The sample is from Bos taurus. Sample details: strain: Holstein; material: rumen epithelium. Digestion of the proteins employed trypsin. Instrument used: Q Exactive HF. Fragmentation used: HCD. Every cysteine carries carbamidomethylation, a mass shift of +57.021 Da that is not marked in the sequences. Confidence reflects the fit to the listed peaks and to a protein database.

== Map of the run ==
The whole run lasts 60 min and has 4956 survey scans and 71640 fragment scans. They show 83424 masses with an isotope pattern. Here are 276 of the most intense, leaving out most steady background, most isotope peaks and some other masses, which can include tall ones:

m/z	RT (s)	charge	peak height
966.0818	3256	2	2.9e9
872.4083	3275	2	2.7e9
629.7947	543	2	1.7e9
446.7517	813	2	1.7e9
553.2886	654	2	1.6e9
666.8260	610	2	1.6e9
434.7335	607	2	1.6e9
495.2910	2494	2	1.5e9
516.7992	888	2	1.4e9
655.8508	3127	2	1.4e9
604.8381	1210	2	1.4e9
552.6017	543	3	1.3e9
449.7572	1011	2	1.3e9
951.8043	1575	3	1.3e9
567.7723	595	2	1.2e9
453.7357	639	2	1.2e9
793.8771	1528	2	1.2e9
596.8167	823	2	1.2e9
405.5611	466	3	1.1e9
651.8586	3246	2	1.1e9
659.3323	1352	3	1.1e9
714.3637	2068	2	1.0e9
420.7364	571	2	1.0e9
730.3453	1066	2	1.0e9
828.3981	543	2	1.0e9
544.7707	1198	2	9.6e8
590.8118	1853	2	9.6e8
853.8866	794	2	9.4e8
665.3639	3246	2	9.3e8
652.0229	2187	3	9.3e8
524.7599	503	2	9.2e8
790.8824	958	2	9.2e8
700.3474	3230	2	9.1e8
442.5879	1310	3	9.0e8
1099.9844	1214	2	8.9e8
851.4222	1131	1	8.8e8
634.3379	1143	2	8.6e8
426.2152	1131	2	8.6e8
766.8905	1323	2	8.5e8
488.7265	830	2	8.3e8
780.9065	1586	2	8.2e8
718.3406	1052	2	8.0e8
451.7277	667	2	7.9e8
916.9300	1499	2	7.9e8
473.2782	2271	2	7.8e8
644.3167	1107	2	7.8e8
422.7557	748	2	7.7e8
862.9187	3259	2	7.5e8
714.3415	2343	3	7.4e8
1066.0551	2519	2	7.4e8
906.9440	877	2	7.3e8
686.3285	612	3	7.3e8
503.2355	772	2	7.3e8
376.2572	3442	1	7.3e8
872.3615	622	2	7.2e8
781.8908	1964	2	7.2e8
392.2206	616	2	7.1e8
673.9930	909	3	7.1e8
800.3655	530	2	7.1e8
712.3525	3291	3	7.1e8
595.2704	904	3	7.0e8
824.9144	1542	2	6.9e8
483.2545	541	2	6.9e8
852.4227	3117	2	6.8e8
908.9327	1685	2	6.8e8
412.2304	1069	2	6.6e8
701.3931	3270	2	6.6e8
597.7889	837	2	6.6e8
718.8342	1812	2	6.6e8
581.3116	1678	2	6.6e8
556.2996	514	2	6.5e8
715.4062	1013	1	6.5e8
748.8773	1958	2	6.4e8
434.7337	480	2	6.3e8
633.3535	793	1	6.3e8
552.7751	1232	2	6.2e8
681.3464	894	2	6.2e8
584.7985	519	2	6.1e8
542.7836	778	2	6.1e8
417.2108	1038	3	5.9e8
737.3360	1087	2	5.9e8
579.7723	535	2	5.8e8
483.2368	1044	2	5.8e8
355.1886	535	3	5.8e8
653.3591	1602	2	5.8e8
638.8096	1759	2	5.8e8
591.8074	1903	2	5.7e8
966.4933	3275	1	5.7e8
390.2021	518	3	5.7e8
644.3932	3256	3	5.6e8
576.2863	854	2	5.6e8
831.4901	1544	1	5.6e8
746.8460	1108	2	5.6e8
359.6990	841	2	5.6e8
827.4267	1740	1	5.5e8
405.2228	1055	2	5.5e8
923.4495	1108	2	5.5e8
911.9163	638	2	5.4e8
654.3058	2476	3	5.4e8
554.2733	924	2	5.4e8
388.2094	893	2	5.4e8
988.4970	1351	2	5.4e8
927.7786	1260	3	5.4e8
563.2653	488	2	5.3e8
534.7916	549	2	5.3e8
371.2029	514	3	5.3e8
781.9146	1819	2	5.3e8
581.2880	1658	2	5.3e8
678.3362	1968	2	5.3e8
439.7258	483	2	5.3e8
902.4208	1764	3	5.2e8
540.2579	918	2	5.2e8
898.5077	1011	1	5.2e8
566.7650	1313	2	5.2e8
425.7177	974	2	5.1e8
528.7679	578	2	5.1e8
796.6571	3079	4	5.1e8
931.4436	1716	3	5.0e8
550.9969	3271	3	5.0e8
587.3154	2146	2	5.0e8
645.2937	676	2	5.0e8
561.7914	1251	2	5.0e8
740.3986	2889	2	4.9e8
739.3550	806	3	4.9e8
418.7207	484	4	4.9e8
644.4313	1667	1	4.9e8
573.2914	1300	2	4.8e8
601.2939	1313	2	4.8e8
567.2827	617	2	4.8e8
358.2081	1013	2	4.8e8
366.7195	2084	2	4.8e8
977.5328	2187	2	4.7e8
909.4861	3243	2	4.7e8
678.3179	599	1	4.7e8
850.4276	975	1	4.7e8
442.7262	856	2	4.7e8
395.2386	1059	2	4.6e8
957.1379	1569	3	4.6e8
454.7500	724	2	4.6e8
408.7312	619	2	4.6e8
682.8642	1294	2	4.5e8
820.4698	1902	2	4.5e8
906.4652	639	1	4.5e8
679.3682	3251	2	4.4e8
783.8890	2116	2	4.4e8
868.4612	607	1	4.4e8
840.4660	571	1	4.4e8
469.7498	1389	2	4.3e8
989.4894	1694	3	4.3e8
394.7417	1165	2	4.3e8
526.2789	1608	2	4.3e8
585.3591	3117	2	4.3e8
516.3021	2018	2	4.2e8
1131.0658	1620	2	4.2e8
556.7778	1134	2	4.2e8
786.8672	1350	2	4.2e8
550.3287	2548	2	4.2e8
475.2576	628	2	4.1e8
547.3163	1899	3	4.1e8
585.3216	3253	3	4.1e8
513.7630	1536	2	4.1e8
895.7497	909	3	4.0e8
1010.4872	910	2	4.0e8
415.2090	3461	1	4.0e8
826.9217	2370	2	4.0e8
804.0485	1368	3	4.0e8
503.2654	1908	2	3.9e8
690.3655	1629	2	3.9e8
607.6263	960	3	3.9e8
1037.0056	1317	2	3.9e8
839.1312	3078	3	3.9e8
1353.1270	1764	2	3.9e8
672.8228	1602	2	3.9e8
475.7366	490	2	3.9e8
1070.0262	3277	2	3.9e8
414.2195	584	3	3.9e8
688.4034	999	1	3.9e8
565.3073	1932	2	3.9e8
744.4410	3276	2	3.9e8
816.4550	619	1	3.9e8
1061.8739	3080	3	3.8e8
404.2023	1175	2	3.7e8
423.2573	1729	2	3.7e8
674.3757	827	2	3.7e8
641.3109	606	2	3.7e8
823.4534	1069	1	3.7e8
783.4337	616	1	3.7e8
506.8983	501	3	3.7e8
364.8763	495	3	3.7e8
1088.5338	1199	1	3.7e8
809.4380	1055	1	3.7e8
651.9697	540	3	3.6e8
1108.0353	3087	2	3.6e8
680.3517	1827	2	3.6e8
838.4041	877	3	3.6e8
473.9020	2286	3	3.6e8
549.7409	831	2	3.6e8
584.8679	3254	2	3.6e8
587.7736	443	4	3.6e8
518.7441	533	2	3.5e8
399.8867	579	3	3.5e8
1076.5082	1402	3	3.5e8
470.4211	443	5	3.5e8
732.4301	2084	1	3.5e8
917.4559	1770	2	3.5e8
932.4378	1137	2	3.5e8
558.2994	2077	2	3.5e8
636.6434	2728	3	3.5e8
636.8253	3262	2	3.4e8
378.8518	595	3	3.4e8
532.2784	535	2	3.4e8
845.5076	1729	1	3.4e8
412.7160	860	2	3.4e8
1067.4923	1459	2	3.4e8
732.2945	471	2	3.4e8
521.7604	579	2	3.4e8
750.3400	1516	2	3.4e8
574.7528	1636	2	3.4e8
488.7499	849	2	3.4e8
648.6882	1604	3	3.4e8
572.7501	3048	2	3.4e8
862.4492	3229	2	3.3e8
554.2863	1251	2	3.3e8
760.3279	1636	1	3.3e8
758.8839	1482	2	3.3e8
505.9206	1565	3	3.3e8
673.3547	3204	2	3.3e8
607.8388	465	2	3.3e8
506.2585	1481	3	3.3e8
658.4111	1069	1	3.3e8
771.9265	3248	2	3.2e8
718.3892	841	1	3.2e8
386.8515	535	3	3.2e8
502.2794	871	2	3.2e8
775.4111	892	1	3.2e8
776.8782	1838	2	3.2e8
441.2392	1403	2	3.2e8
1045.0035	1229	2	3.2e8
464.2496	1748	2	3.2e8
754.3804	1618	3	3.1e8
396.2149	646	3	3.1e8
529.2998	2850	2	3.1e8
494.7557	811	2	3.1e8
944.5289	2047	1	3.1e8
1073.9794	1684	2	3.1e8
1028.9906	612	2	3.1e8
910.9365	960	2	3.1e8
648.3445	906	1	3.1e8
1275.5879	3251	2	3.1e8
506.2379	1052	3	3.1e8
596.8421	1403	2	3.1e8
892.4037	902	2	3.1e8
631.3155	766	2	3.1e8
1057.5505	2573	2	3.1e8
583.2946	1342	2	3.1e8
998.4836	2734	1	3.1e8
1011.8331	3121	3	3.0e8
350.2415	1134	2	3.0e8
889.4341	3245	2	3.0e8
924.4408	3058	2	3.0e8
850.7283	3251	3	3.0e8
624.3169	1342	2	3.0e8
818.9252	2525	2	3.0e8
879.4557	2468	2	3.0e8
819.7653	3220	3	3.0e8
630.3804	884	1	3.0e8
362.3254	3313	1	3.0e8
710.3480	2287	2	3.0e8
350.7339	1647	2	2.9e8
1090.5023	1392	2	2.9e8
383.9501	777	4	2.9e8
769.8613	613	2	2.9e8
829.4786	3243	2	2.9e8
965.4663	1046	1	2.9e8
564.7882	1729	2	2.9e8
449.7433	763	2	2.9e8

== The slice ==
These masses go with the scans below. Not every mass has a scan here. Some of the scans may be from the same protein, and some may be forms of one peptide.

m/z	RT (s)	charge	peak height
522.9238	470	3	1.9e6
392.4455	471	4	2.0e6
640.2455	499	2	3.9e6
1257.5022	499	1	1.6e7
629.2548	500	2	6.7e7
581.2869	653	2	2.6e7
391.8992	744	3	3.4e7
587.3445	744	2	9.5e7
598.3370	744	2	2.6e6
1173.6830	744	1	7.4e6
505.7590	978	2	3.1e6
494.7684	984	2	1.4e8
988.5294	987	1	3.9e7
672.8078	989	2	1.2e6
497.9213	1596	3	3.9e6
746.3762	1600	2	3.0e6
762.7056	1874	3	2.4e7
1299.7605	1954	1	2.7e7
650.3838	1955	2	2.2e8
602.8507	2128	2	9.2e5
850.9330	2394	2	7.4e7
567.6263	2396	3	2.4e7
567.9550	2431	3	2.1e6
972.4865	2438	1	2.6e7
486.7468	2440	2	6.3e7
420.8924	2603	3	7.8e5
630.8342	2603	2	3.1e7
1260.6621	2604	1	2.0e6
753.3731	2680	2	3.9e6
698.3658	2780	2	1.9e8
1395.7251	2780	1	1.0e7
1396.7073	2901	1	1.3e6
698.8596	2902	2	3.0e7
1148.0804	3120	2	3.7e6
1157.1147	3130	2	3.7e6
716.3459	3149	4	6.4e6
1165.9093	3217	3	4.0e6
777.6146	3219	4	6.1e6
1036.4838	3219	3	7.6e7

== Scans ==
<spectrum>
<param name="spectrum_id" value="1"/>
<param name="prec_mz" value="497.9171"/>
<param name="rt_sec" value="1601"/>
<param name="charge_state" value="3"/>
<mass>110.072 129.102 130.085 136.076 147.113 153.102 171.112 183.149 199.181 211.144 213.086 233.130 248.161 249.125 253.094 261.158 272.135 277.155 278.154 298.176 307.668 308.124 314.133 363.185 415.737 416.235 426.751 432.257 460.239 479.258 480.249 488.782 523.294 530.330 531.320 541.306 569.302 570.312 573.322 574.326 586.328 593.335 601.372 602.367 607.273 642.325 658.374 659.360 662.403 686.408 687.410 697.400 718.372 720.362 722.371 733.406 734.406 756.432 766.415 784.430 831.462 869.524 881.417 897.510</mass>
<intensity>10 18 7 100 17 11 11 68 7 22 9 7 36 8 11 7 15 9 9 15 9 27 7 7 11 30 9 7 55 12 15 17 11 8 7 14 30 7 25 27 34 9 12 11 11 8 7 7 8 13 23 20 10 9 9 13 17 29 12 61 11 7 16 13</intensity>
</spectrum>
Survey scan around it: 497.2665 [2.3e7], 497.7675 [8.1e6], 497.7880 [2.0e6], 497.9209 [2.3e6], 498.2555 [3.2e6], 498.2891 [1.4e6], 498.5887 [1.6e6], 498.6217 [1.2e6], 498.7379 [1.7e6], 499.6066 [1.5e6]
Possible sequences:
- LLHDYQELM[+15.9949]SVK, probability 0.90
Protein: Keratin, type II cytoskeletal 78 (KRT78, A6QNX5) (or a close relative)
Peaks accounted for:
imm H 110.072
y(1)-H2O 129.102
y(1)-NH3 130.085
imm Y 136.076
y(1) 147.113
a(2) 199.181
b(4) 479.258
y(4) 480.249
y(5) 593.335
b(5) 642.325
y(6)-CH4SO 658.374
y(6) 722.371
b(7)-H2O 881.417

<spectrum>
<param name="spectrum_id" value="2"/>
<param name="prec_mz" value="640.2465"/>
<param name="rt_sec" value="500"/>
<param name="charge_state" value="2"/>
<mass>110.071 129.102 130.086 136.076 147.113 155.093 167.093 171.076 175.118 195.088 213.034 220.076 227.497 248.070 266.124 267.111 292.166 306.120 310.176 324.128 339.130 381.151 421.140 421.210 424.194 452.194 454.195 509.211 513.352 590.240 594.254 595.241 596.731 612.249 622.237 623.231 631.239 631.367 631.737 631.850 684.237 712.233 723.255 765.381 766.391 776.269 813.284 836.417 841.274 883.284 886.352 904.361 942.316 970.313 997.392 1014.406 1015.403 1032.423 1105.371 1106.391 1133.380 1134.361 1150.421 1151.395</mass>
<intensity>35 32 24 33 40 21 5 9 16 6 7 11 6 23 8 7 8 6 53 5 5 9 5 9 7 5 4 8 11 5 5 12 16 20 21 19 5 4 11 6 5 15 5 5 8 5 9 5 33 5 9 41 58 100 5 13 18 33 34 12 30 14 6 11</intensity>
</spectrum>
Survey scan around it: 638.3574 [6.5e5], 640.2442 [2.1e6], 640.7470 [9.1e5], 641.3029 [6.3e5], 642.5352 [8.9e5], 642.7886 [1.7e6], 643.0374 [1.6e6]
Possible sequences:
- SCQGQEEEYK, carrying a sodium ion in place of a proton (+21.982 Da) at an undetermined site, probability 0.90
Protein: Keratin, type II cytoskeletal 78 (KRT78, A6QNX5) (or a close relative)
Peaks accounted for:
y(1)-H2O 129.102
y(1)-NH3 130.086
imm Y 136.076
y(1) 147.113
a(2) 220.076
b(2) 248.070
y(2)-H2O 292.166
y(2) 310.176
y(3)-H2O 421.210
y(4) 590.240
y(9) 2+ 596.731
precursor-H2O 2+ 631.239
precursor-NH3 2+ 631.737
a(7) 813.284
b(7) 841.274
y(7)-H2O 886.352
y(7) 904.361
a(8) 942.316
b(8) 970.313
y(8)-H2O 1014.406
y(8)-NH3 1015.403
y(8) 1032.423
b(9) 1133.380

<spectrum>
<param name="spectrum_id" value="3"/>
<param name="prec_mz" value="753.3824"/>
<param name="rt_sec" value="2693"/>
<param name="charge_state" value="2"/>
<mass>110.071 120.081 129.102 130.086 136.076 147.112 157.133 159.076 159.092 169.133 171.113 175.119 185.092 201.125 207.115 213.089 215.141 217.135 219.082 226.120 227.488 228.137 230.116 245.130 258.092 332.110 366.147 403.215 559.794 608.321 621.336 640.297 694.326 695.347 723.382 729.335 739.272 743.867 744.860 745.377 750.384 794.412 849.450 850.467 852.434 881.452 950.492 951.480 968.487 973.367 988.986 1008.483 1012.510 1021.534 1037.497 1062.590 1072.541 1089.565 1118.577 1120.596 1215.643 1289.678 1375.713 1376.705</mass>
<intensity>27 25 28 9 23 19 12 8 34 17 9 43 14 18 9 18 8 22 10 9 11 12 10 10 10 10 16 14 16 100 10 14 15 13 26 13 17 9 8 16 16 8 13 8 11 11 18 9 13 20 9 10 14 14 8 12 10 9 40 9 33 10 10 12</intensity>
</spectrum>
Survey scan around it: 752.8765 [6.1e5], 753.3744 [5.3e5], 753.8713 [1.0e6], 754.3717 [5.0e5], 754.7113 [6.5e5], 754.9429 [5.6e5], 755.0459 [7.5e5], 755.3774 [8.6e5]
Possible sequences:
- SAMPPATVEAFVER via the M+1 peak, probability 0.99
Protein: Calcium-activated chloride channel regulator 2 (CLCA2, A0A3Q1LZW2)
Peaks accounted for:
imm F 120.081
b(2) 159.076
y(1) 175.119
y(10) 2+ 559.794
y(11) 2+ 608.321
y(5) 621.336
precursor-H2O 2+ 743.867
y(6) 750.384
y(7) 849.450
y(8) 950.492
y(9) 1021.534
y(10) 1118.577
y(11) 1215.643

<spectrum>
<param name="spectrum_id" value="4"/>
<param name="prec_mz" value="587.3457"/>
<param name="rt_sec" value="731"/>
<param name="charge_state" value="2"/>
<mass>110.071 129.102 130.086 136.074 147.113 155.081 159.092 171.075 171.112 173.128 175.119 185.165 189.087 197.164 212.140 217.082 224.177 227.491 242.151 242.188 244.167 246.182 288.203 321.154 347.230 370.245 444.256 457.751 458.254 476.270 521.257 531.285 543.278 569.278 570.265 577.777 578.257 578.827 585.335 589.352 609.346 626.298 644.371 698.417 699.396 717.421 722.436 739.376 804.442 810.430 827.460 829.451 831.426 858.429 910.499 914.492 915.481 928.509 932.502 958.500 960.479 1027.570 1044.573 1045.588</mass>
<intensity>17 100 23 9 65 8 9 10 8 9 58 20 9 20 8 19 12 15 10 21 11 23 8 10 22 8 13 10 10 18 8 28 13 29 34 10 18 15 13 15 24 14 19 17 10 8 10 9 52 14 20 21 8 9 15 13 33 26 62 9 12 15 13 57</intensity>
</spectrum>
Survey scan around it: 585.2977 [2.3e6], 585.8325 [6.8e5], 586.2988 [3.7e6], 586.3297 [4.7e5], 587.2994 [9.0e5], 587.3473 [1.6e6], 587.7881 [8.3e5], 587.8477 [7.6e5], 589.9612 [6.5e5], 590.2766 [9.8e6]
Possible sequences:
- KLQSQIETVK, probability 0.99
Protein: Keratin, type II cytoskeletal 78 (KRT78, A6QNX5) (or a close relative)
Peaks accounted for:
y(1)-H2O 129.102
y(1)-NH3 130.086
y(1) 147.113
b(2)-H2O 224.177
int. LQ 242.151
b(2) 242.188
y(2) 246.182
y(3) 347.230
b(3) 370.245
y(8)-H2O 2+ 457.751
y(4)-H2O 458.254
y(4) 476.270
precursor-NH3 2+ 578.827
b(5) 585.335
y(5) 589.352
b(6) 698.417
y(6)-H2O 699.396
y(6) 717.421
y(7) 804.442
b(7)-NH3 810.430
b(7) 827.460
b(8)-H2O 910.499
y(8)-H2O 914.492
y(8)-NH3 915.481
b(8) 928.509
y(8) 932.502
b(9) 1027.570
y(9) 1045.588

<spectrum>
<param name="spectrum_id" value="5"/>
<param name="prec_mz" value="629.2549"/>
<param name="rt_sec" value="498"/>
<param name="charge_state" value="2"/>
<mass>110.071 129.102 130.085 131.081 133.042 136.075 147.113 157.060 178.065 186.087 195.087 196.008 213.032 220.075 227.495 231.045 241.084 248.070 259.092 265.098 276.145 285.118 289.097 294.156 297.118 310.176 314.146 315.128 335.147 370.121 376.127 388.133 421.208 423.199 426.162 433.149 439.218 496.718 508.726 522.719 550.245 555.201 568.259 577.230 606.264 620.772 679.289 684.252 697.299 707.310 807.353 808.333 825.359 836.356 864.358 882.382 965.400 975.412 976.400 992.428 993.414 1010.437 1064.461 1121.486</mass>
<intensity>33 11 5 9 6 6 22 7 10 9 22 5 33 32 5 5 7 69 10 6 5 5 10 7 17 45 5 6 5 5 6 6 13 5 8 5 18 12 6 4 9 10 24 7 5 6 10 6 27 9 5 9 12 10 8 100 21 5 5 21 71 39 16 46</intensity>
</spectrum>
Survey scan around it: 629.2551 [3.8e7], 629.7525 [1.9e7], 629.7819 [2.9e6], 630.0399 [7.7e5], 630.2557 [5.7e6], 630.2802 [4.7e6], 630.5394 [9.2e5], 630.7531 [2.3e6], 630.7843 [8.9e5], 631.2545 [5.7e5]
Relative to scan 2, the neutral mass is about 21.98 Da lighter. Recurring here: scan 2's b(2), y(1) and y(2). Shifted by that mass: scan 2's y(4) to 568.259, y(7) to 882.382, y(8) to 1010.437.
Possible sequences:
- SCQGQEEEYK, probability 0.99
Protein: Keratin, type II cytoskeletal 78 (KRT78, A6QNX5) (or a close relative)
Peaks accounted for:
y(1)-H2O 129.102
y(1)-NH3 130.085
imm C(cam) 133.042
imm Y 136.075
y(1) 147.113
int. QG 186.087
a(2) 220.075
b(2) 248.070
int. EE 259.092
int. CQ 289.097
int. GQE-H2O 297.118
y(2) 310.176
int. QGQ 314.146
int. GQE 315.128
int. EEE-H2O 370.121
b(3) 376.127
int. EEE 388.133
y(3)-H2O 421.208
b(4) 433.149
y(3) 439.218
y(8)-H2O 2+ 496.718
y(4)-H2O 550.245
y(4) 568.259
y(9)-NH3 2+ 577.230
y(5)-H2O 679.289
y(5) 697.299
y(6)-H2O 807.353
y(6)-NH3 808.333
y(6) 825.359
y(7) 882.382
y(8)-H2O 992.428
y(8)-NH3 993.414
y(8) 1010.437

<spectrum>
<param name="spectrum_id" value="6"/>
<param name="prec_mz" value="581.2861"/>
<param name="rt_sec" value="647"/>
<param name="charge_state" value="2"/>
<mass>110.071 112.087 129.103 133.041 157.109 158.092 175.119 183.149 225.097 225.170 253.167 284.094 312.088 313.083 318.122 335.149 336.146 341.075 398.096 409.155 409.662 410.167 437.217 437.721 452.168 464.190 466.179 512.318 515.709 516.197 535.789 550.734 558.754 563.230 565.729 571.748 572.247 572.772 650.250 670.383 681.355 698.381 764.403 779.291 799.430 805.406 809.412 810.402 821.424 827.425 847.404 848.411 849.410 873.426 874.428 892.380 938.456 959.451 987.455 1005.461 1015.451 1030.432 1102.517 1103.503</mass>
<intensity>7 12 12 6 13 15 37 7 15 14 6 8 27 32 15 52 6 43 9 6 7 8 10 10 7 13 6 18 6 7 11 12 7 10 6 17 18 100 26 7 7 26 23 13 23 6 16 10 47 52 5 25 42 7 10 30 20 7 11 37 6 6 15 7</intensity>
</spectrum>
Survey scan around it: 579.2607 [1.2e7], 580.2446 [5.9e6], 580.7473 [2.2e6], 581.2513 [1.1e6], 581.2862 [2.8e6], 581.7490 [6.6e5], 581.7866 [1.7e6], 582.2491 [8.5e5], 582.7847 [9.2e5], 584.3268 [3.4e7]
Possible sequences:
- RLLEGEECR, probability 0.99
Protein: Keratin, type II cytoskeletal 78 (KRT78, A6QNX5) (or a close relative)
Peaks accounted for:
imm R-NH3 112.087
imm C(cam) 133.041
y(1)-H2O 157.109
y(1)-NH3 158.092
y(1) 175.119
b(2)-NH3 253.167
y(2)-NH3 318.122
y(2) 335.149
y(3) 464.190
b(4) 512.318
precursor-NH3 2+ 572.772
y(5) 650.250
a(6) 670.383
b(6)-NH3 681.355
b(6) 698.381
y(6) 779.291
a(7) 799.430
b(7)-H2O 809.412
b(7)-NH3 810.402
b(7) 827.425
y(7) 892.380
b(8) 987.455
y(8) 1005.461

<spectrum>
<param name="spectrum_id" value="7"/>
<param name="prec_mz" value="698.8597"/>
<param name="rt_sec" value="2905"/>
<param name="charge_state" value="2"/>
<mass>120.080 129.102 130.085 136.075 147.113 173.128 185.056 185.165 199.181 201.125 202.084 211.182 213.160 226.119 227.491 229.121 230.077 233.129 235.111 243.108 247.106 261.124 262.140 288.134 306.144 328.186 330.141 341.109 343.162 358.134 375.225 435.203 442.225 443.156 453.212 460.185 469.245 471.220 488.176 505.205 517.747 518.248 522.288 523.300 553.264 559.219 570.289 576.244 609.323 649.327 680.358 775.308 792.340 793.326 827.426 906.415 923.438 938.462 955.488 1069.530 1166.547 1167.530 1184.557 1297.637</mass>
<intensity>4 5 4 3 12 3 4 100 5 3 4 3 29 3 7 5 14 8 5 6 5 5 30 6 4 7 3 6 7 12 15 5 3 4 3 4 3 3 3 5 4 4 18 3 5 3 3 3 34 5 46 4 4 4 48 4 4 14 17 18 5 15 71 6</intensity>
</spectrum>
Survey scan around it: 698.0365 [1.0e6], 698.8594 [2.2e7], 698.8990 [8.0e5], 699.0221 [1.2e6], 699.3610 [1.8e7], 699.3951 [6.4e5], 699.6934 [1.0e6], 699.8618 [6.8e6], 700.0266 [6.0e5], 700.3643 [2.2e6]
Possible sequences:
- VLN[+0.9840]NQFASFIDK, probability 0.99
Protein: Keratin, type II cytoskeletal 78 (KRT78, A6QNX5) (or a close relative)
Peaks accounted for:
imm F 120.080
y(1)-H2O 129.102
y(1)-NH3 130.085
y(1) 147.113
a(2) 185.165
int. N[+0.9840]N-CO 202.084
b(2) 213.160
int. N[+0.9840]N 230.077
int. NQ 243.108
y(2) 262.140
int. FAS-H2O 288.134
int. FAS 306.144
b(3) 328.186
int. LN[+0.9840]N 343.162
int. N[+0.9840]NQ 358.134
y(3) 375.225
b(4) 442.225
int. FASF 453.212
y(8)-H2O 2+ 469.245
int. LN[+0.9840]NQ 471.220
int. N[+0.9840]NQF 505.205
y(4) 522.288
b(5)-NH3 553.264
b(5) 570.289
y(5) 609.323
y(11) 2+ 649.327
y(6) 680.358
y(7) 827.426
y(8)-NH3 938.462
y(8) 955.488
y(9) 1069.530
y(10)-H2O 1166.547
y(10)-NH3 1167.530
y(10) 1184.557
y(11) 1297.637

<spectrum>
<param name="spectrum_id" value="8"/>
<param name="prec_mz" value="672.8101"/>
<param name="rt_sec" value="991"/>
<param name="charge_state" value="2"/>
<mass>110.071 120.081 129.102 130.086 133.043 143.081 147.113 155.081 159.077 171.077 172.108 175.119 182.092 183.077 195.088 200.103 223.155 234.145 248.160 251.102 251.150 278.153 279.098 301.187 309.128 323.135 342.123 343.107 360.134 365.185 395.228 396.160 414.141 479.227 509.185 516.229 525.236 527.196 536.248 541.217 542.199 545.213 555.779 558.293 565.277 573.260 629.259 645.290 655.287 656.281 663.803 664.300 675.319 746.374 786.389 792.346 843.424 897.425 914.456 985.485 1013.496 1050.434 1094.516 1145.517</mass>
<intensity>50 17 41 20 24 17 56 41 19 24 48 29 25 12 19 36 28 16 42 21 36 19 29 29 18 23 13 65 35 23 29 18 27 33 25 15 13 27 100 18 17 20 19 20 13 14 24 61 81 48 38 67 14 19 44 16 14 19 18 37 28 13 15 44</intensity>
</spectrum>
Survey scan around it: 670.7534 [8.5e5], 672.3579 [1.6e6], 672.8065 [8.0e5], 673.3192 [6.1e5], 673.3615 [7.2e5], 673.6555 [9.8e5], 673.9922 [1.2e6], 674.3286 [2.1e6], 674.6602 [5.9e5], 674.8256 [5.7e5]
Possible sequences:
- QACAQLHGNSMK, probability 0.99
Protein: Keratin, type II cytoskeletal 78 (KRT78, A6QNX5) (or a close relative)
Peaks accounted for:
imm H 110.071
y(1)-H2O 129.102
y(1)-NH3 130.086
imm C(cam) 133.043
y(1) 147.113
a(2) 172.108
b(2)-H2O 182.092
b(2)-NH3 183.077
int. HG 195.088
b(2) 200.103
int. LH-CO 223.155
int. LH 251.150
y(2) 278.153
int. HGN 309.128
b(3)-H2O 342.123
b(3)-NH3 343.107
b(3) 360.134
y(3) 365.185
int. HGNS 396.160
b(4)-NH3 414.141
y(4) 479.227
b(10)-H2O 2+ 525.236
y(5) 536.248
b(5)-H2O 541.217
b(5)-NH3 542.199
y(10) 2+ 573.260
b(6)-NH3 655.287
y(6)-NH3 656.281
precursor-H2O 2+ 663.803
precursor-NH3 2+ 664.300
y(7) 786.389
b(7)-NH3 792.346
y(8)-NH3 897.425
y(8) 914.456
y(9) 985.485
b(10)-NH3 1050.434
y(10) 1145.517

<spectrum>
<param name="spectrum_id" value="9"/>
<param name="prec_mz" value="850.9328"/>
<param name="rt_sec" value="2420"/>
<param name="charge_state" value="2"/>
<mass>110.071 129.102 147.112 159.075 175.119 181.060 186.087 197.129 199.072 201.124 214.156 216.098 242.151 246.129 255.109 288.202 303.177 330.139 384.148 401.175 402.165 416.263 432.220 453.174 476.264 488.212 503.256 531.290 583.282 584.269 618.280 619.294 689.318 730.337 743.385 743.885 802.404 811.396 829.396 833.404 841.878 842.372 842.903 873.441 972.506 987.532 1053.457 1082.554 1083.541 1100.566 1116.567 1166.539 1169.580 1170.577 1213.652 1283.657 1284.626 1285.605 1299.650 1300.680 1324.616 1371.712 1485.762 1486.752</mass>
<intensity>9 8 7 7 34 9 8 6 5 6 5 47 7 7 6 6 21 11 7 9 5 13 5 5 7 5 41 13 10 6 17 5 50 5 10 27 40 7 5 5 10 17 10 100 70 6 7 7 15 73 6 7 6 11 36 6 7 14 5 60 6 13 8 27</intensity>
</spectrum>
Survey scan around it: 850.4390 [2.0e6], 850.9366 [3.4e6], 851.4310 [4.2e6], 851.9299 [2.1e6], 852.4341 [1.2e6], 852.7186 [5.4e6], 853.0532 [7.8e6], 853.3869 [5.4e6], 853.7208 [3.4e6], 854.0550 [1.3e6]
Possible sequences:
- SQNASLQVAIADAEQR, probability 0.99
Protein: Keratin, type II cytoskeletal 78 (KRT78, A6QNX5) (or a close relative)
Peaks accounted for:
int. AS 159.075
y(1) 175.119
int. NA 186.087
b(2)-NH3 199.072
int. SL 201.124
int. LQ-CO 214.156
b(2) 216.098
int. LQ 242.151
y(2) 303.177
b(3) 330.139
b(4)-NH3 384.148
b(4) 401.175
y(3) 432.220
b(5) 488.212
y(4) 503.256
b(6)-H2O 583.282
b(6)-NH3 584.269
y(5) 618.280
y(6) 689.318
y(14) 2+ 743.385
y(7) 802.404
b(8)-NH3 811.396
y(8) 873.441
y(9) 972.506
y(10)-H2O 1082.554
y(10)-NH3 1083.541
y(10) 1100.566
y(11) 1213.652
y(12)-NH3 1283.657
y(12) 1300.680
y(13) 1371.712
y(14) 1485.762

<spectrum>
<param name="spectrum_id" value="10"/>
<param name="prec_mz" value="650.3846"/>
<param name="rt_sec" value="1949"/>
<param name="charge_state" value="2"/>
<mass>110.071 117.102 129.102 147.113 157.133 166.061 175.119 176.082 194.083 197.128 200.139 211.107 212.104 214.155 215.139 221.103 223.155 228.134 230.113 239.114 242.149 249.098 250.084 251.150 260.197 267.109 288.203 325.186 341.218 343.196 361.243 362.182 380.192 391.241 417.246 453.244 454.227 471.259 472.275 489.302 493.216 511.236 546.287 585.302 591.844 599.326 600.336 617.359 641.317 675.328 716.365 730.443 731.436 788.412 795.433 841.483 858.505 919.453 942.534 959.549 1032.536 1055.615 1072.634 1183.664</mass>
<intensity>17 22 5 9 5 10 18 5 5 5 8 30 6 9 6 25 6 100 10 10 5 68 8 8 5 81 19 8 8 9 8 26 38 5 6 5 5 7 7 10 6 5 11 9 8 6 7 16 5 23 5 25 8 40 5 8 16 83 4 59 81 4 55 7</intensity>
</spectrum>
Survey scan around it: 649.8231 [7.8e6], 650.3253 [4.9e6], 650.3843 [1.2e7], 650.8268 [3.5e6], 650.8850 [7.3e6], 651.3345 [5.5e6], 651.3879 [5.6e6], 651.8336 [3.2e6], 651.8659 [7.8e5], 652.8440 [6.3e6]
Possible sequences:
- VQITQLQQTIK, probability 0.99
Protein: Keratin, type II cytoskeletal 78 (KRT78, A6QNX5) (or a close relative)
Peaks accounted for:
y(1)-H2O 129.102
y(1) 147.113
a(2) 200.139
b(2)-NH3 211.107
b(2) 228.134
y(2) 260.197
int. QIT-H2O 325.186
b(3) 341.218
int. QIT 343.196
y(3) 361.243
int. QITQ 471.259
y(4)-NH3 472.275
y(4) 489.302
y(10)-H2O 2+ 591.844
y(5)-NH3 600.336
y(5) 617.359
y(6) 730.443
y(7)-NH3 841.483
y(7) 858.505
y(8)-NH3 942.534
y(8) 959.549
y(9)-NH3 1055.615
y(9) 1072.634
y(10)-NH3 1183.664
Apparently also in the isolation window: EHLMLEEELR, 2+, precursor 649.82. Ions: y(1) 175.119, b(2) 267.109, y(2) 288.203, b(3) 380.192, y(3) 417.246, b(4) 511.236, y(4) 546.287, y(5) 675.328, y(6) 788.412, y(7) 919.453, y(8) 1032.536

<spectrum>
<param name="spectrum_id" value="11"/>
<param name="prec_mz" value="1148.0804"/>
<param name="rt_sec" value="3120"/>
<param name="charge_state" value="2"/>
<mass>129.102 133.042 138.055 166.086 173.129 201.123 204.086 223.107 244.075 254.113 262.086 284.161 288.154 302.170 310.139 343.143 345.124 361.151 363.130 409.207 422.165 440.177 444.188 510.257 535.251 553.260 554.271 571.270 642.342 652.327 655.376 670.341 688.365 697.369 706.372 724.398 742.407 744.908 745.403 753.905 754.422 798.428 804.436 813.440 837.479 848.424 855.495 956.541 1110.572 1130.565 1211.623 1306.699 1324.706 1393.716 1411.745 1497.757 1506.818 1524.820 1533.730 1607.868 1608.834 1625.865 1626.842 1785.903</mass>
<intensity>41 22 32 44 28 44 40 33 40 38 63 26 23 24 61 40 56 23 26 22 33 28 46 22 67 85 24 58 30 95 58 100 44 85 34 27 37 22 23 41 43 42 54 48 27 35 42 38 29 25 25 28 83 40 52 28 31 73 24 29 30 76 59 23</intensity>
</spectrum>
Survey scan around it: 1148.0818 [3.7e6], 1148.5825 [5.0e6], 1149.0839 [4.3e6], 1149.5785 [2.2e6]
Possible sequences:
- ESGPSLVKPSQTLSLTCTVSGF, probability 0.99
Protein: Ig-like domain-containing protein (A0AAA9SHI3)
Peaks accounted for:
imm C(cam) 133.042
y(1) 166.086
int. SL-CO 173.129
int. SL 201.123
y(2) 223.107
int. TC-H2O 244.075
int. TC 262.086
int. TLS-H2O 284.161
int. TVS 288.154
int. TLS 302.170
y(3) 310.139
int. CTV-H2O 343.143
int. TCT-H2O 345.124
int. CTV 361.151
int. TCT 363.130
y(4) 409.207
b(5)-H2O 440.177
y(5) 510.257
b(6)-H2O 553.260
b(6) 571.270
a(7) 642.342
b(7)-H2O 652.327
b(7) 670.341
b(14)-H2O 2+ 697.369
b(14) 2+ 706.372
b(15)-H2O 2+ 753.905
b(8) 798.428
b(16)-H2O 2+ 804.436
b(16) 2+ 813.440
b(11) 1110.572
b(12) 1211.623
b(13)-H2O 1306.699
b(13) 1324.706
b(14)-H2O 1393.716
b(14) 1411.745
b(15)-H2O 1506.818
b(15) 1524.820
b(16)-H2O 1607.868
b(16)-NH3 1608.834
b(16) 1625.865
b(17) 1785.903

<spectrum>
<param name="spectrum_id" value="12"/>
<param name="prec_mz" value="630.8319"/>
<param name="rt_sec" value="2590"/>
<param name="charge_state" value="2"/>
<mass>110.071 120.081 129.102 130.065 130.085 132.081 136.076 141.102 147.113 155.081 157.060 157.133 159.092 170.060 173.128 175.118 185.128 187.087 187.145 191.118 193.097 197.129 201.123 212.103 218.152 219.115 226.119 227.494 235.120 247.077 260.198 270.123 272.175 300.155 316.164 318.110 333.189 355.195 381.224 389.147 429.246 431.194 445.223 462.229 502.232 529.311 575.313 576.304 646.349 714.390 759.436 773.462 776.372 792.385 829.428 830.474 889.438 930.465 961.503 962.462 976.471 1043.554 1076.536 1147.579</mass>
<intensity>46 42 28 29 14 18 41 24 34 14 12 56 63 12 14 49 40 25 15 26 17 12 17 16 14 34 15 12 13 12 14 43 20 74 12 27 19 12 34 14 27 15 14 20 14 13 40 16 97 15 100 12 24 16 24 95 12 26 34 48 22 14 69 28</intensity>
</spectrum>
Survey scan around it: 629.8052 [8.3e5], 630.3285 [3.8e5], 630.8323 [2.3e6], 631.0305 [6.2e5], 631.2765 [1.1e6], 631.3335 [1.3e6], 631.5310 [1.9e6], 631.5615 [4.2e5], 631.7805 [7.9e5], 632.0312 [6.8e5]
Possible sequences:
- LADMALALESAR, probability 0.99
Protein: Short-chain specific acyl-CoA dehydrogenase, mitochondrial (ACADS, Q3ZBF6)
Peaks accounted for:
a(2) 157.133
y(1) 175.118
b(2) 185.128
b(3) 300.155
y(3)-NH3 316.164
int. ADM 318.110
y(3) 333.189
int. ADMA 389.147
b(4) 431.194
y(4) 462.229
b(5) 502.232
y(5) 575.313
y(6) 646.349
y(7) 759.436
y(8) 830.474
y(9) 961.503
y(10) 1076.536
y(11) 1147.579

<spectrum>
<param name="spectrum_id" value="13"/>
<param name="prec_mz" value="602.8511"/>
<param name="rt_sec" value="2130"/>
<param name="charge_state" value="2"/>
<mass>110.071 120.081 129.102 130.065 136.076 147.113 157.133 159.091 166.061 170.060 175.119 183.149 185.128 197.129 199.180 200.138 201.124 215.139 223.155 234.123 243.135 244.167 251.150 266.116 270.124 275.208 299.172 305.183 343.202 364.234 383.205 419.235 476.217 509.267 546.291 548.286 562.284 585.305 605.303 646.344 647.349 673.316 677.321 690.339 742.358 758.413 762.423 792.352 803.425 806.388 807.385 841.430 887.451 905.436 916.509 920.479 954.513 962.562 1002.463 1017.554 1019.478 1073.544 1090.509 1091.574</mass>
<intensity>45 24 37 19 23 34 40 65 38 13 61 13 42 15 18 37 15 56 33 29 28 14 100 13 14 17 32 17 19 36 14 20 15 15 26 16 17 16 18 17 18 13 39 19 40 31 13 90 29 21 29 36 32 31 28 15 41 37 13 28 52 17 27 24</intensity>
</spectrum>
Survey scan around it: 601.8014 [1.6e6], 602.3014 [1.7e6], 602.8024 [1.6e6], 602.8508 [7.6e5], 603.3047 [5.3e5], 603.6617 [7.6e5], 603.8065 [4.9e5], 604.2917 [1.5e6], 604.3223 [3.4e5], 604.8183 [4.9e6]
Possible sequences:
- LENDFVVLKK, probability 0.30
Protein: Keratin, type II cytoskeletal 78 (KRT78, A6QNX5) (or a close relative), if the peptide is right
Peaks accounted for:
imm F 120.081
y(1)-H2O 129.102
y(1) 147.113
a(2) 215.139
b(2) 243.135
y(2) 275.208
y(8) 962.562

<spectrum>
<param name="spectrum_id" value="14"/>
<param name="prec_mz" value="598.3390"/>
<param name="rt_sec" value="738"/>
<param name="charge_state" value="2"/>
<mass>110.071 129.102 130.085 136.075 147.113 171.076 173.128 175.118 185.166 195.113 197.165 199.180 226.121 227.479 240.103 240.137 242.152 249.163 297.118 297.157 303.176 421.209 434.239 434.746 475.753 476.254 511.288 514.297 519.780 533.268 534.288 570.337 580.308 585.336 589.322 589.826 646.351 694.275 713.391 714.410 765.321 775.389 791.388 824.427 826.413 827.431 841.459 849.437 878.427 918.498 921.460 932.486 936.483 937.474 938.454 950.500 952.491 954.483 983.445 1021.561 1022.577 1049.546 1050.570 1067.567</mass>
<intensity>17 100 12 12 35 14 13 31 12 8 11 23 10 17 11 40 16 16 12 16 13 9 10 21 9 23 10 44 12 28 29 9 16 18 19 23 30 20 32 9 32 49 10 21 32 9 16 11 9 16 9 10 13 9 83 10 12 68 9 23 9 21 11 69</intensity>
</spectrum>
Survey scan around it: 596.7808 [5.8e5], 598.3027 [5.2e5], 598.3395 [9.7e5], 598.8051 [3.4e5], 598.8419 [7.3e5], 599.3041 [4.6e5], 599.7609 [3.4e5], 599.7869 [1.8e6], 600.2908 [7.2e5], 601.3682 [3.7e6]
Against scan 4, the neutral mass is about 21.99 Da heavier. Recurring here: scan 4's b(5) and y(1). Moved by the same mass: scan 4's b(7) to 849.437, b(8) to 950.500, b(9) to 1049.546, y(7) to 826.413, y(8) to 954.483.
Possible sequences:
- KLQSQIETVK + a sodium ion in place of a proton (+21.982 Da) (site open), probability 0.90
Protein: Keratin, type II cytoskeletal 78 (KRT78, A6QNX5) (or a close relative)
Peaks accounted for:
y(1)-H2O 129.102
y(1)-NH3 130.085
y(1) 147.113
b(8) 2+ 475.753
y(9) 2+ 534.288
b(5) 585.336
precursor-H2O 2+ 589.322
precursor-NH3 2+ 589.826
y(7) 826.413
b(7) 849.437
b(8)-H2O 932.486
y(8)-H2O 936.483
y(8)-NH3 937.474
b(8) 950.500
y(8) 954.483
a(9) 1021.561
b(9) 1049.546
y(9) 1067.567

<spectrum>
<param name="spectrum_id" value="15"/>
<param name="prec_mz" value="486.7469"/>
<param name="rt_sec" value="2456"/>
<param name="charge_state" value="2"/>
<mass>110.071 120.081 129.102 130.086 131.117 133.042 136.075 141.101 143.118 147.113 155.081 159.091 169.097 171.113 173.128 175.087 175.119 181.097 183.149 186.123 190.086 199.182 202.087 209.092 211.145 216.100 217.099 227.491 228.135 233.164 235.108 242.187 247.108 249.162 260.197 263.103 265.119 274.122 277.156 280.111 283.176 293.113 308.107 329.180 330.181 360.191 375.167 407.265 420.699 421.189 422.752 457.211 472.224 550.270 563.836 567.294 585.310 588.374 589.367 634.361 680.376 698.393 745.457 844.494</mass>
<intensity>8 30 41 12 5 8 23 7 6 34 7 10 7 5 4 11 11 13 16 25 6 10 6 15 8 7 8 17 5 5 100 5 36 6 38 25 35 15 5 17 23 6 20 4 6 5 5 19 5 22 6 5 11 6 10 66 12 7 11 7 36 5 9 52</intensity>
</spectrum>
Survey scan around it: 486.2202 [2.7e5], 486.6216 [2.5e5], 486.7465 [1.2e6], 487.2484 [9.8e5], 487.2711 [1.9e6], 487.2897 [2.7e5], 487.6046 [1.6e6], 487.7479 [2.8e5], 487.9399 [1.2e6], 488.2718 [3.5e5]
Possible sequences:
- EYICFLK, probability 0.99
Protein: Keratin, type II cytoskeletal 78 (KRT78, A6QNX5) (or a close relative)
Peaks accounted for:
imm F 120.081
y(1)-H2O 129.102
y(1)-NH3 130.086
imm C(cam) 133.042
imm Y 136.075
y(1) 147.113
y(2)-H2O 242.187
y(2) 260.197
a(2) 265.119
b(2) 293.113
y(3) 407.265
int. ICF 421.189
y(4)-NH3 550.270
y(4) 567.294
y(5) 680.376

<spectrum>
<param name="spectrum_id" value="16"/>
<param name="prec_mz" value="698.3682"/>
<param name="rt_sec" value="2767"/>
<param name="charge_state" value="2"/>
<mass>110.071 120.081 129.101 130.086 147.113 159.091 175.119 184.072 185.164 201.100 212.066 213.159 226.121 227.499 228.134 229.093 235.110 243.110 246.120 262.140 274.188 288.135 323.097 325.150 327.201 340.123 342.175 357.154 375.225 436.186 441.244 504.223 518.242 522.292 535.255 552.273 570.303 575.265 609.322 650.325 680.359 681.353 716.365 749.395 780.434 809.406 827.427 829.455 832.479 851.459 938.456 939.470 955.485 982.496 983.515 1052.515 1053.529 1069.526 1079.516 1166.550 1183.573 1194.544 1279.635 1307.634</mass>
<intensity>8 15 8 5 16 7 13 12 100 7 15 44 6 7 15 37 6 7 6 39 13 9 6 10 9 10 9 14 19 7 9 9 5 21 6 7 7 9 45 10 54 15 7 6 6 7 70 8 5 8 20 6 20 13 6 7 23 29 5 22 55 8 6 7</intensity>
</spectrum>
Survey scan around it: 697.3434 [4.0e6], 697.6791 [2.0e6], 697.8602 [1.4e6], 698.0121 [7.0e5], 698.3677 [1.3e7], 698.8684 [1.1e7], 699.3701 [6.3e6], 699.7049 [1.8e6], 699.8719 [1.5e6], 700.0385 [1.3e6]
Relative to scan 7, the neutral mass is about 0.98 Da lighter. Recurring here: that scan's y(2), y(3), y(4), y(5), y(6), y(7), y(8) and y(9). Shifted by that mass: scan 7's b(3) to 327.201, b(4) to 441.244, y(10) to 1183.573.
Possible sequences:
- VLNNQFASFIDK, probability 0.99
Protein: Keratin, type II cytoskeletal 78 (KRT78, A6QNX5) (or a close relative)
Peaks accounted for:
imm F 120.081
y(1)-H2O 129.101
y(1)-NH3 130.086
y(1) 147.113
a(2) 185.164
b(2) 213.159
int. LN 228.134
int. NQ 243.110
y(2) 262.140
b(3) 327.201
int. NNQ 357.154
y(3) 375.225
b(4) 441.244
y(4) 522.292
b(5)-NH3 552.273
y(5) 609.322
y(6) 680.359
b(6) 716.365
y(7) 827.427
y(8)-NH3 938.456
y(8) 955.485
y(9) 1069.526
y(10)-NH3 1166.550
y(10) 1183.573
y(11)-NH3 1279.635
Apparently also in the isolation window: NNIAMALEVTYR, 2+, precursor 697.86. Ions: y(1) 175.119, b(2) 229.093, b(3) 342.175, y(7) 851.459, y(8) 982.496, y(9) 1053.529

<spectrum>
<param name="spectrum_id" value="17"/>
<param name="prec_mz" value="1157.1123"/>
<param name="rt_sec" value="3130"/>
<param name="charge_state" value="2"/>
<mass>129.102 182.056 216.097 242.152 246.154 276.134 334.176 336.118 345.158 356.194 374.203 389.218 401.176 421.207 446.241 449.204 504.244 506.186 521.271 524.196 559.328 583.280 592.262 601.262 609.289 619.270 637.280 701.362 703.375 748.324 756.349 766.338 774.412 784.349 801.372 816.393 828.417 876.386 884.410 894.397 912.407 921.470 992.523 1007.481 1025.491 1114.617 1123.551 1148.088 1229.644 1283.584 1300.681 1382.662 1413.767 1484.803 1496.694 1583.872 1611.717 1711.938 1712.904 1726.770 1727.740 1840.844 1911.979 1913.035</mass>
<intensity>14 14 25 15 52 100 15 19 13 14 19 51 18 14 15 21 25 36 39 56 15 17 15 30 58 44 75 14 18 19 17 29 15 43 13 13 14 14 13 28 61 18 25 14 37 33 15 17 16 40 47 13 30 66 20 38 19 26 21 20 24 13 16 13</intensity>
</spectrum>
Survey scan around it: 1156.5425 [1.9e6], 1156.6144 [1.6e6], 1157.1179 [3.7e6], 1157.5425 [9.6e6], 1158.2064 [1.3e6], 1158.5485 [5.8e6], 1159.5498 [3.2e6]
Possible sequences:
- SQNASLQVAIADAEQRGELALK via the M+1 peak, probability 0.90
Protein: Keratin, type II cytoskeletal 78 (KRT78, A6QNX5) (or a close relative)
Peaks accounted for:
y(1)-H2O 129.102
b(2) 216.097
b(4) 401.176
b(6)-H2O 583.280
b(8) 828.417
y(10) 1114.617
precursor-NH3 2+ 1148.088
y(11) 1229.644
y(12) 1300.681
y(13) 1413.767
y(14) 1484.803
y(15) 1583.872
y(16) 1711.938

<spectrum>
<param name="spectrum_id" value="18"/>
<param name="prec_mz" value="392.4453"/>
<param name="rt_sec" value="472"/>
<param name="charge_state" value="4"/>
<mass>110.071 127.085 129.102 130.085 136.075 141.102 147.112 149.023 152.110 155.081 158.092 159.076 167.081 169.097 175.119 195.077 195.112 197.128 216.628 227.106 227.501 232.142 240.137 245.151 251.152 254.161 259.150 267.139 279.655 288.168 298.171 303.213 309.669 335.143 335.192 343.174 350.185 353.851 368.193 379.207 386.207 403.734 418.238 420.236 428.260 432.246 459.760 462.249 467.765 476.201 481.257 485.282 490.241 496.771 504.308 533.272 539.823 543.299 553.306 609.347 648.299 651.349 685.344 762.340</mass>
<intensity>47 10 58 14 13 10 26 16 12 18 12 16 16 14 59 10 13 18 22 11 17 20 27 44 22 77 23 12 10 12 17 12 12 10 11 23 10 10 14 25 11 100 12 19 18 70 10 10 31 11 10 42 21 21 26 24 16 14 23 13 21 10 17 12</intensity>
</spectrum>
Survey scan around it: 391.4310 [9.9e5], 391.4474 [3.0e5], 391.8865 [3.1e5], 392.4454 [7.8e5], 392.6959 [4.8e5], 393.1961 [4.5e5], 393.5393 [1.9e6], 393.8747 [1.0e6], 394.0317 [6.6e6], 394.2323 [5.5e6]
Possible sequences:
- AQLHQINNDDDRK, probability 0.90
Protein: Calcium-activated chloride channel regulator 2 (CLCA2, A0A3Q1LZW2)
Peaks accounted for:
imm H 110.071
y(1)-H2O 129.102
y(1)-NH3 130.085
y(1) 147.112
y(2) 2+ 152.110
y(4) 2+ 267.139
y(2) 303.213
y(3) 418.238
y(4) 533.272
y(5) 648.299
y(6) 762.340

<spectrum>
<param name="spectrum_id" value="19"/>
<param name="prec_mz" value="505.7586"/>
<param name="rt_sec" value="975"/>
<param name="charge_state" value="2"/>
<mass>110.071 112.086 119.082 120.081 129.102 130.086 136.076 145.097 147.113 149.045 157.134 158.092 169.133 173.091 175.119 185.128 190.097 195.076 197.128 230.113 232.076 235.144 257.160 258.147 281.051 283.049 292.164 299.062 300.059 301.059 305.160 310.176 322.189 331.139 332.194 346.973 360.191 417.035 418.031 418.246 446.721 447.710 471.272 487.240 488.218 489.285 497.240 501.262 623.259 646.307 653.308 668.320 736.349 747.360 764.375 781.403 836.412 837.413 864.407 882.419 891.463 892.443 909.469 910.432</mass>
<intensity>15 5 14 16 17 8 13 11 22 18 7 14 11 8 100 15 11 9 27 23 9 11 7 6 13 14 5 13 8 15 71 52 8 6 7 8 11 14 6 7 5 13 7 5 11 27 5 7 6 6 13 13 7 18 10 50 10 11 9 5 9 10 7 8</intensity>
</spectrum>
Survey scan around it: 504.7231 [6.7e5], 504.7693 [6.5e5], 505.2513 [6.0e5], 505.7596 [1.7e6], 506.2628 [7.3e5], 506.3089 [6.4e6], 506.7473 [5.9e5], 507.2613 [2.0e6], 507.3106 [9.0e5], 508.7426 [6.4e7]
Possible sequences:
- TQLEELQK and a sodium ion in place of a proton (+21.982 Da), position not fixed by the fragments, probability 0.90
Protein: Keratin, type II cytoskeletal 78 (KRT78, A6QNX5) (or a close relative)
Peaks accounted for:
y(1)-H2O 129.102
y(1)-NH3 130.086
y(1) 147.113
b(2) 230.113
y(2)-H2O 257.160
y(2)-NH3 258.147
y(7)-NH3 2+ 446.721
precursor-NH3 2+ 497.240
b(5) 623.259
y(5) 668.320
b(6) 736.349
y(6)-NH3 764.375
y(6) 781.403
a(7) 836.412
b(7) 864.407
y(7)-H2O 891.463
y(7)-NH3 892.443
y(7) 909.469

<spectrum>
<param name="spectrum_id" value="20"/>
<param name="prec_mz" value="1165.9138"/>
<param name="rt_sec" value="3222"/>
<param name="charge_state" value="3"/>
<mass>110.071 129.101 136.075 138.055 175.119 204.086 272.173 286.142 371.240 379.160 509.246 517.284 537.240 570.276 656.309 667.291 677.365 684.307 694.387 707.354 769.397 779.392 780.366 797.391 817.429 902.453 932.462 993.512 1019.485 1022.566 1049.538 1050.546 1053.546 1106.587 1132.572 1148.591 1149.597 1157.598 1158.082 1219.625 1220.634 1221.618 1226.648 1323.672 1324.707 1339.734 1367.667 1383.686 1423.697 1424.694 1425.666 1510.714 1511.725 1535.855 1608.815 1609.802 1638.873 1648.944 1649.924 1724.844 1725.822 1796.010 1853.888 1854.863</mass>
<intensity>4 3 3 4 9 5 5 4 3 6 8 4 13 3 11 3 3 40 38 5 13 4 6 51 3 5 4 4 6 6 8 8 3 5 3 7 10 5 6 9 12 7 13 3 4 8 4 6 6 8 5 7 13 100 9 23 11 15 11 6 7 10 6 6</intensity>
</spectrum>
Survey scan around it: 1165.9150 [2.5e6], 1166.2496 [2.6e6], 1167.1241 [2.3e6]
Against scan 11, this peptide measures about 1200.57 Da heavier. Recurring here: scan 11's b(13). Shifted by that mass: scan 11's y(2) to 1423.697 (y(13) here), y(3) to 1510.714 (y(14) here), y(4) to 1609.802 (y(15) here).
Possible sequences:
- ESGPSLVKPSQTLSLTCTVSGFSLSDNSVGWVR, probability 0.90
Protein: Ig-like domain-containing protein (A0AAA9SHI3)
Peaks accounted for:
y(1) 175.119
y(4) 517.284
y(7) 817.429
y(8) 932.462
b(19) 2+ 993.512
y(9) 1019.485
y(10) 1132.572
y(11) 1219.625
y(11) 13C 1220.634
b(13) 1324.707
y(13) 1423.697
y(13) 13C 1424.694
y(14) 1510.714
y(14) 13C 1511.725
y(15) 1609.802
Apparently also in the isolation window: LNDGHFIPVLGFGTAVPPEVPR, 2+, precursor 1166.63. Ions: y(2) 272.173, y(3) 371.240, b(5) 537.240, b(6) 684.307, y(6) 694.387, b(7) 797.391, y(10) 1022.566, y(12) 1226.648, y(13) 1339.734, y(15) 1535.855, y(16) 1648.944, y(17) 1796.010

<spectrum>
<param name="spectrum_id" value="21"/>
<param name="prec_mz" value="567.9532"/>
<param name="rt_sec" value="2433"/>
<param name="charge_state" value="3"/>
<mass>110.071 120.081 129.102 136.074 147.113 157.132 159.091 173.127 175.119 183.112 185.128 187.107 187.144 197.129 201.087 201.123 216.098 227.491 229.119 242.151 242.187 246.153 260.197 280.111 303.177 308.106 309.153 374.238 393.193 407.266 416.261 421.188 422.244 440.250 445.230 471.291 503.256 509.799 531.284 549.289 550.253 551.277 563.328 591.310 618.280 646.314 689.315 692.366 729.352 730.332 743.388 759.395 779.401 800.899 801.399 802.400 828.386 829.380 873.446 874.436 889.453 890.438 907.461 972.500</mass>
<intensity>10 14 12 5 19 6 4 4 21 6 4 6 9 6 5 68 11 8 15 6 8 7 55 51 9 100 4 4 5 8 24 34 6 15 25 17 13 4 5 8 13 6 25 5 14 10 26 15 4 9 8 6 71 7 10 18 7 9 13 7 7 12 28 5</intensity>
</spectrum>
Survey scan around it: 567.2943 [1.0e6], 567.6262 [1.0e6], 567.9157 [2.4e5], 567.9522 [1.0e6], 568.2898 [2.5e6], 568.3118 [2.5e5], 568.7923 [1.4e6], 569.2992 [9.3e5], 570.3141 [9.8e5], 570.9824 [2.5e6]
Possible sequences:
- SQNASLQVAIADAEQR via the M+1 peak, probability 0.45
- SQN[+0.9840]ASLQVAIADAEQR, probability 0.35
- SQNASLQ[+0.9840]VAIADAEQR, probability 0.20
Protein: Keratin, type II cytoskeletal 78 (KRT78, A6QNX5) (or a close relative)
Peaks accounted for (top candidate):
y(1) 175.119
b(2) 216.098
y(2) 303.177
y(7)-NH3 2+ 393.193
y(4) 503.256
y(5) 618.280
y(6) 689.315
b(7) 729.352
y(14) 2+ 743.388
y(7) 802.400
y(8) 873.446
y(9) 972.500

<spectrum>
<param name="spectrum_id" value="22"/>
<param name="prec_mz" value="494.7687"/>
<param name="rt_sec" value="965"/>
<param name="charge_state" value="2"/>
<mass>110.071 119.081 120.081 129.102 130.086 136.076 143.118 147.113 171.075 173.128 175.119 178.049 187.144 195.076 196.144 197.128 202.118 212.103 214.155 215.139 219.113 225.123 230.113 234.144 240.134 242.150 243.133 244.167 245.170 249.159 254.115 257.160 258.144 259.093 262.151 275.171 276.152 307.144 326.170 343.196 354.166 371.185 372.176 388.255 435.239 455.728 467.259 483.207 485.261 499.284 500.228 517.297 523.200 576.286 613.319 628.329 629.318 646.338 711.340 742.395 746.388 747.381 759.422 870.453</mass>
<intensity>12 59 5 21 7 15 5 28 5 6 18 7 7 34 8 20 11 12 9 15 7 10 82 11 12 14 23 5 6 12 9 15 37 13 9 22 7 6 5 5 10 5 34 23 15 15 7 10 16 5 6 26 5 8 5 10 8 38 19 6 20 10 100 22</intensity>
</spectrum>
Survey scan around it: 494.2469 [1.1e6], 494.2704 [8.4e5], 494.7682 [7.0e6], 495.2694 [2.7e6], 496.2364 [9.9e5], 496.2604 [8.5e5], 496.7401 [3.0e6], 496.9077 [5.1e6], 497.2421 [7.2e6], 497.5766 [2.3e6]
Against scan 19, the neutral mass is about 21.98 Da lighter. Shared peaks include that scan's b(2) and y(1). Shifted by that mass: that scan's y(5) to 646.338, y(6) to 759.422.
Possible sequences:
- TQLEELQK, probability 0.99
Protein: Keratin, type II cytoskeletal 78 (KRT78, A6QNX5) (or a close relative)
Peaks accounted for:
y(1)-H2O 129.102
y(1)-NH3 130.086
y(1) 147.113
a(2) 202.118
b(2)-H2O 212.103
int. QL-CO 214.155
int. LE-CO 215.139
int. LE-H2O 225.123
b(2) 230.113
int. QL 242.150
int. LE 243.133
y(2)-H2O 257.160
y(2)-NH3 258.144
int. EE 259.093
y(2) 275.171
b(3)-NH3 326.170
b(3) 343.196
int. LEE-H2O 354.166
int. LEE 372.176
y(3) 388.255
y(7)-H2O 2+ 435.239
int. LEEL 485.261
y(4)-H2O 499.284
y(4) 517.297
y(5)-H2O 628.329
y(5)-NH3 629.318
y(5) 646.338
y(6)-NH3 742.395
y(6) 759.422
y(7)-NH3 870.453

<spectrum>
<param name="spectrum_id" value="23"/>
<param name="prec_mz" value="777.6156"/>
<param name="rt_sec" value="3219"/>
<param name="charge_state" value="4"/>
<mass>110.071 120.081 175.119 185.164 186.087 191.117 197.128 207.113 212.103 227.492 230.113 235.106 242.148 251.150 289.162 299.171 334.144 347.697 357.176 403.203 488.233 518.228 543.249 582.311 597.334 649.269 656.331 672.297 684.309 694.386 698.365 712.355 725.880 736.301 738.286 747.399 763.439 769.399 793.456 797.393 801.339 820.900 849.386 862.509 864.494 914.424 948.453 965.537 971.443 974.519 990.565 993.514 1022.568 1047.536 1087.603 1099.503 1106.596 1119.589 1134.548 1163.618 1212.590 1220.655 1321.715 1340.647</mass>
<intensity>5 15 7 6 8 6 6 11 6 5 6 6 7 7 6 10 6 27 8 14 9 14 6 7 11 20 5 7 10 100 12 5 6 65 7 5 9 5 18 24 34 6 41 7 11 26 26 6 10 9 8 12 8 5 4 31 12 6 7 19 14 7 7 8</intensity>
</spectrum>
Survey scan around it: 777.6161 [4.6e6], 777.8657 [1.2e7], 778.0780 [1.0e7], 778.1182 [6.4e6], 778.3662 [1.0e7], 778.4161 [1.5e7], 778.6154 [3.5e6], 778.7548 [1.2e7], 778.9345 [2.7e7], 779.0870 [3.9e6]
Possible sequences:
- HLYEEELGQLQTQASDMSVVLSMDNNR, probability 0.99
Protein: Keratin, type II cytoskeletal 78 (KRT78, A6QNX5) (or a close relative)
Peaks accounted for:
imm H 110.071
y(1) 175.119
int. GQ 186.087
int. QT-H2O 212.103
int. QT 230.113
int. QL 242.148
b(2) 251.150
y(2) 289.162
int. LGQ 299.171
y(3) 403.203
y(4) 518.228
b(4) 543.249
y(5) 649.269
b(5) 672.297
b(12)-H2O 2+ 712.355
y(6) 736.301
b(6) 801.339
b(14) 2+ 820.900
y(7) 849.386
b(7) 914.424
y(8) 948.453
b(8) 971.443
y(9) 1047.536
b(9) 1099.503
y(10) 1134.548
b(10) 1212.590
b(11) 1340.647

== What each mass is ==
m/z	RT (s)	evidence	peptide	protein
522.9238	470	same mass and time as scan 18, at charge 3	AQLHQINNDDDRK	CLCA2
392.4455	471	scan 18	AQLHQINNDDDRK	CLCA2
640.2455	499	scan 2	SCQGQEEEYK plus a sodium ion in place of a proton (+21.982 Da), site not determined	KRT78 (or a close relative)
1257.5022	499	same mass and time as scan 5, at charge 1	SCQGQEEEYK	KRT78 (or a close relative)
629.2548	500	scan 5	SCQGQEEEYK	KRT78 (or a close relative)
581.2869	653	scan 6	RLLEGEECR	KRT78 (or a close relative)
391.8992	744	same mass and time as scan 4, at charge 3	KLQSQIETVK	KRT78 (or a close relative)
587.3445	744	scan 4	KLQSQIETVK	KRT78 (or a close relative)
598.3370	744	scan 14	KLQSQIETVK and a sodium ion in place of a proton (+21.982 Da), position not fixed by the fragments	KRT78 (or a close relative)
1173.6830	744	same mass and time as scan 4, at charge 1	KLQSQIETVK	KRT78 (or a close relative)
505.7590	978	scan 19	TQLEELQK plus a sodium ion in place of a proton (+21.982 Da), site not determined	KRT78 (or a close relative)
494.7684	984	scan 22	TQLEELQK	KRT78 (or a close relative)
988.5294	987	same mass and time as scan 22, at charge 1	TQLEELQK	KRT78 (or a close relative)
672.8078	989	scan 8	QACAQLHGNSMK	KRT78 (or a close relative)
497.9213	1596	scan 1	LLHDYQELM[+15.9949]SVK	KRT78 (or a close relative)
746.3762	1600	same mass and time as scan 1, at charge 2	LLHDYQELM[+15.9949]SVK	KRT78 (or a close relative)
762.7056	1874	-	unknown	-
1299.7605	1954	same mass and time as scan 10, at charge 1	VQITQLQQTIK	KRT78 (or a close relative)
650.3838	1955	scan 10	VQITQLQQTIK	KRT78 (or a close relative)
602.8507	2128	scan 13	LENDFVVLKK (only a guess)	KRT78 (or a close relative), if the peptide is right
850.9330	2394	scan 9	SQNASLQVAIADAEQR	KRT78 (or a close relative)
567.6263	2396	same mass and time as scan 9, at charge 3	SQNASLQVAIADAEQR	KRT78 (or a close relative)
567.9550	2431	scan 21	SQNASLQVAIADAEQR via the M+1 peak (uncertain)	KRT78 (or a close relative)
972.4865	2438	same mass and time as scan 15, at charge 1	EYICFLK	KRT78 (or a close relative)
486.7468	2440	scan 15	EYICFLK	KRT78 (or a close relative)
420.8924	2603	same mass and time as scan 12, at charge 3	LADMALALESAR	ACADS
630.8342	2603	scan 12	LADMALALESAR	ACADS
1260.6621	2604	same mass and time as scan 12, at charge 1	LADMALALESAR	ACADS
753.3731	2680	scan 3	SAMPPATVEAFVER via the M+1 peak	CLCA2
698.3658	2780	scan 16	VLNNQFASFIDK	KRT78 (or a close relative)
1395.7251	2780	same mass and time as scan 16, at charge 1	VLNNQFASFIDK	KRT78 (or a close relative)
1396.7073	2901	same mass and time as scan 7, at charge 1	VLN[+0.9840]NQFASFIDK	KRT78 (or a close relative)
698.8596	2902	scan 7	VLN[+0.9840]NQFASFIDK	KRT78 (or a close relative)
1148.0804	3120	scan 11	ESGPSLVKPSQTLSLTCTVSGF	Ig-like domain-containing protein (A0AAA9SHI3)
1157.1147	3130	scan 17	SQNASLQVAIADAEQRGELALK via the M+1 peak	KRT78 (or a close relative)
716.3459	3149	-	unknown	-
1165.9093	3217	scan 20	ESGPSLVKPSQTLSLTCTVSGFSLSDNSVGWVR	Ig-like domain-containing protein (A0AAA9SHI3)
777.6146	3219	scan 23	HLYEEELGQLQTQASDMSVVLSMDNNR	KRT78 (or a close relative)
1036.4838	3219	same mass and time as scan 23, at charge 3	HLYEEELGQLQTQASDMSVVLSMDNNR	KRT78 (or a close relative)

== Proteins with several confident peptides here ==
- Scans 1, 2, 4, 5, 6, 7, 8, 9, 10, 14, 15, 16, 17, 19, 21, 22 and 23: 12 peptides of Keratin, type II cytoskeletal 78 (KRT78, A6QNX5). These scans cover residues 111-122, 165-172, 183-192, 235-268, 306-317, 321-363, 386-397 and 409-417 of its 528 residues. Scan 13 may belong here too.
- Scans 3 and 18: 2 peptides of Calcium-activated chloride channel regulator 2 (CLCA2, A0A3Q1LZW2). These scans cover residues 441-453 and 679-692 of its 1022 residues.
- Scans 11 and 20: 2 peptides of Ig-like domain-containing protein (A0AAA9SHI3). These scans cover residues 25-57 of its 205 residues.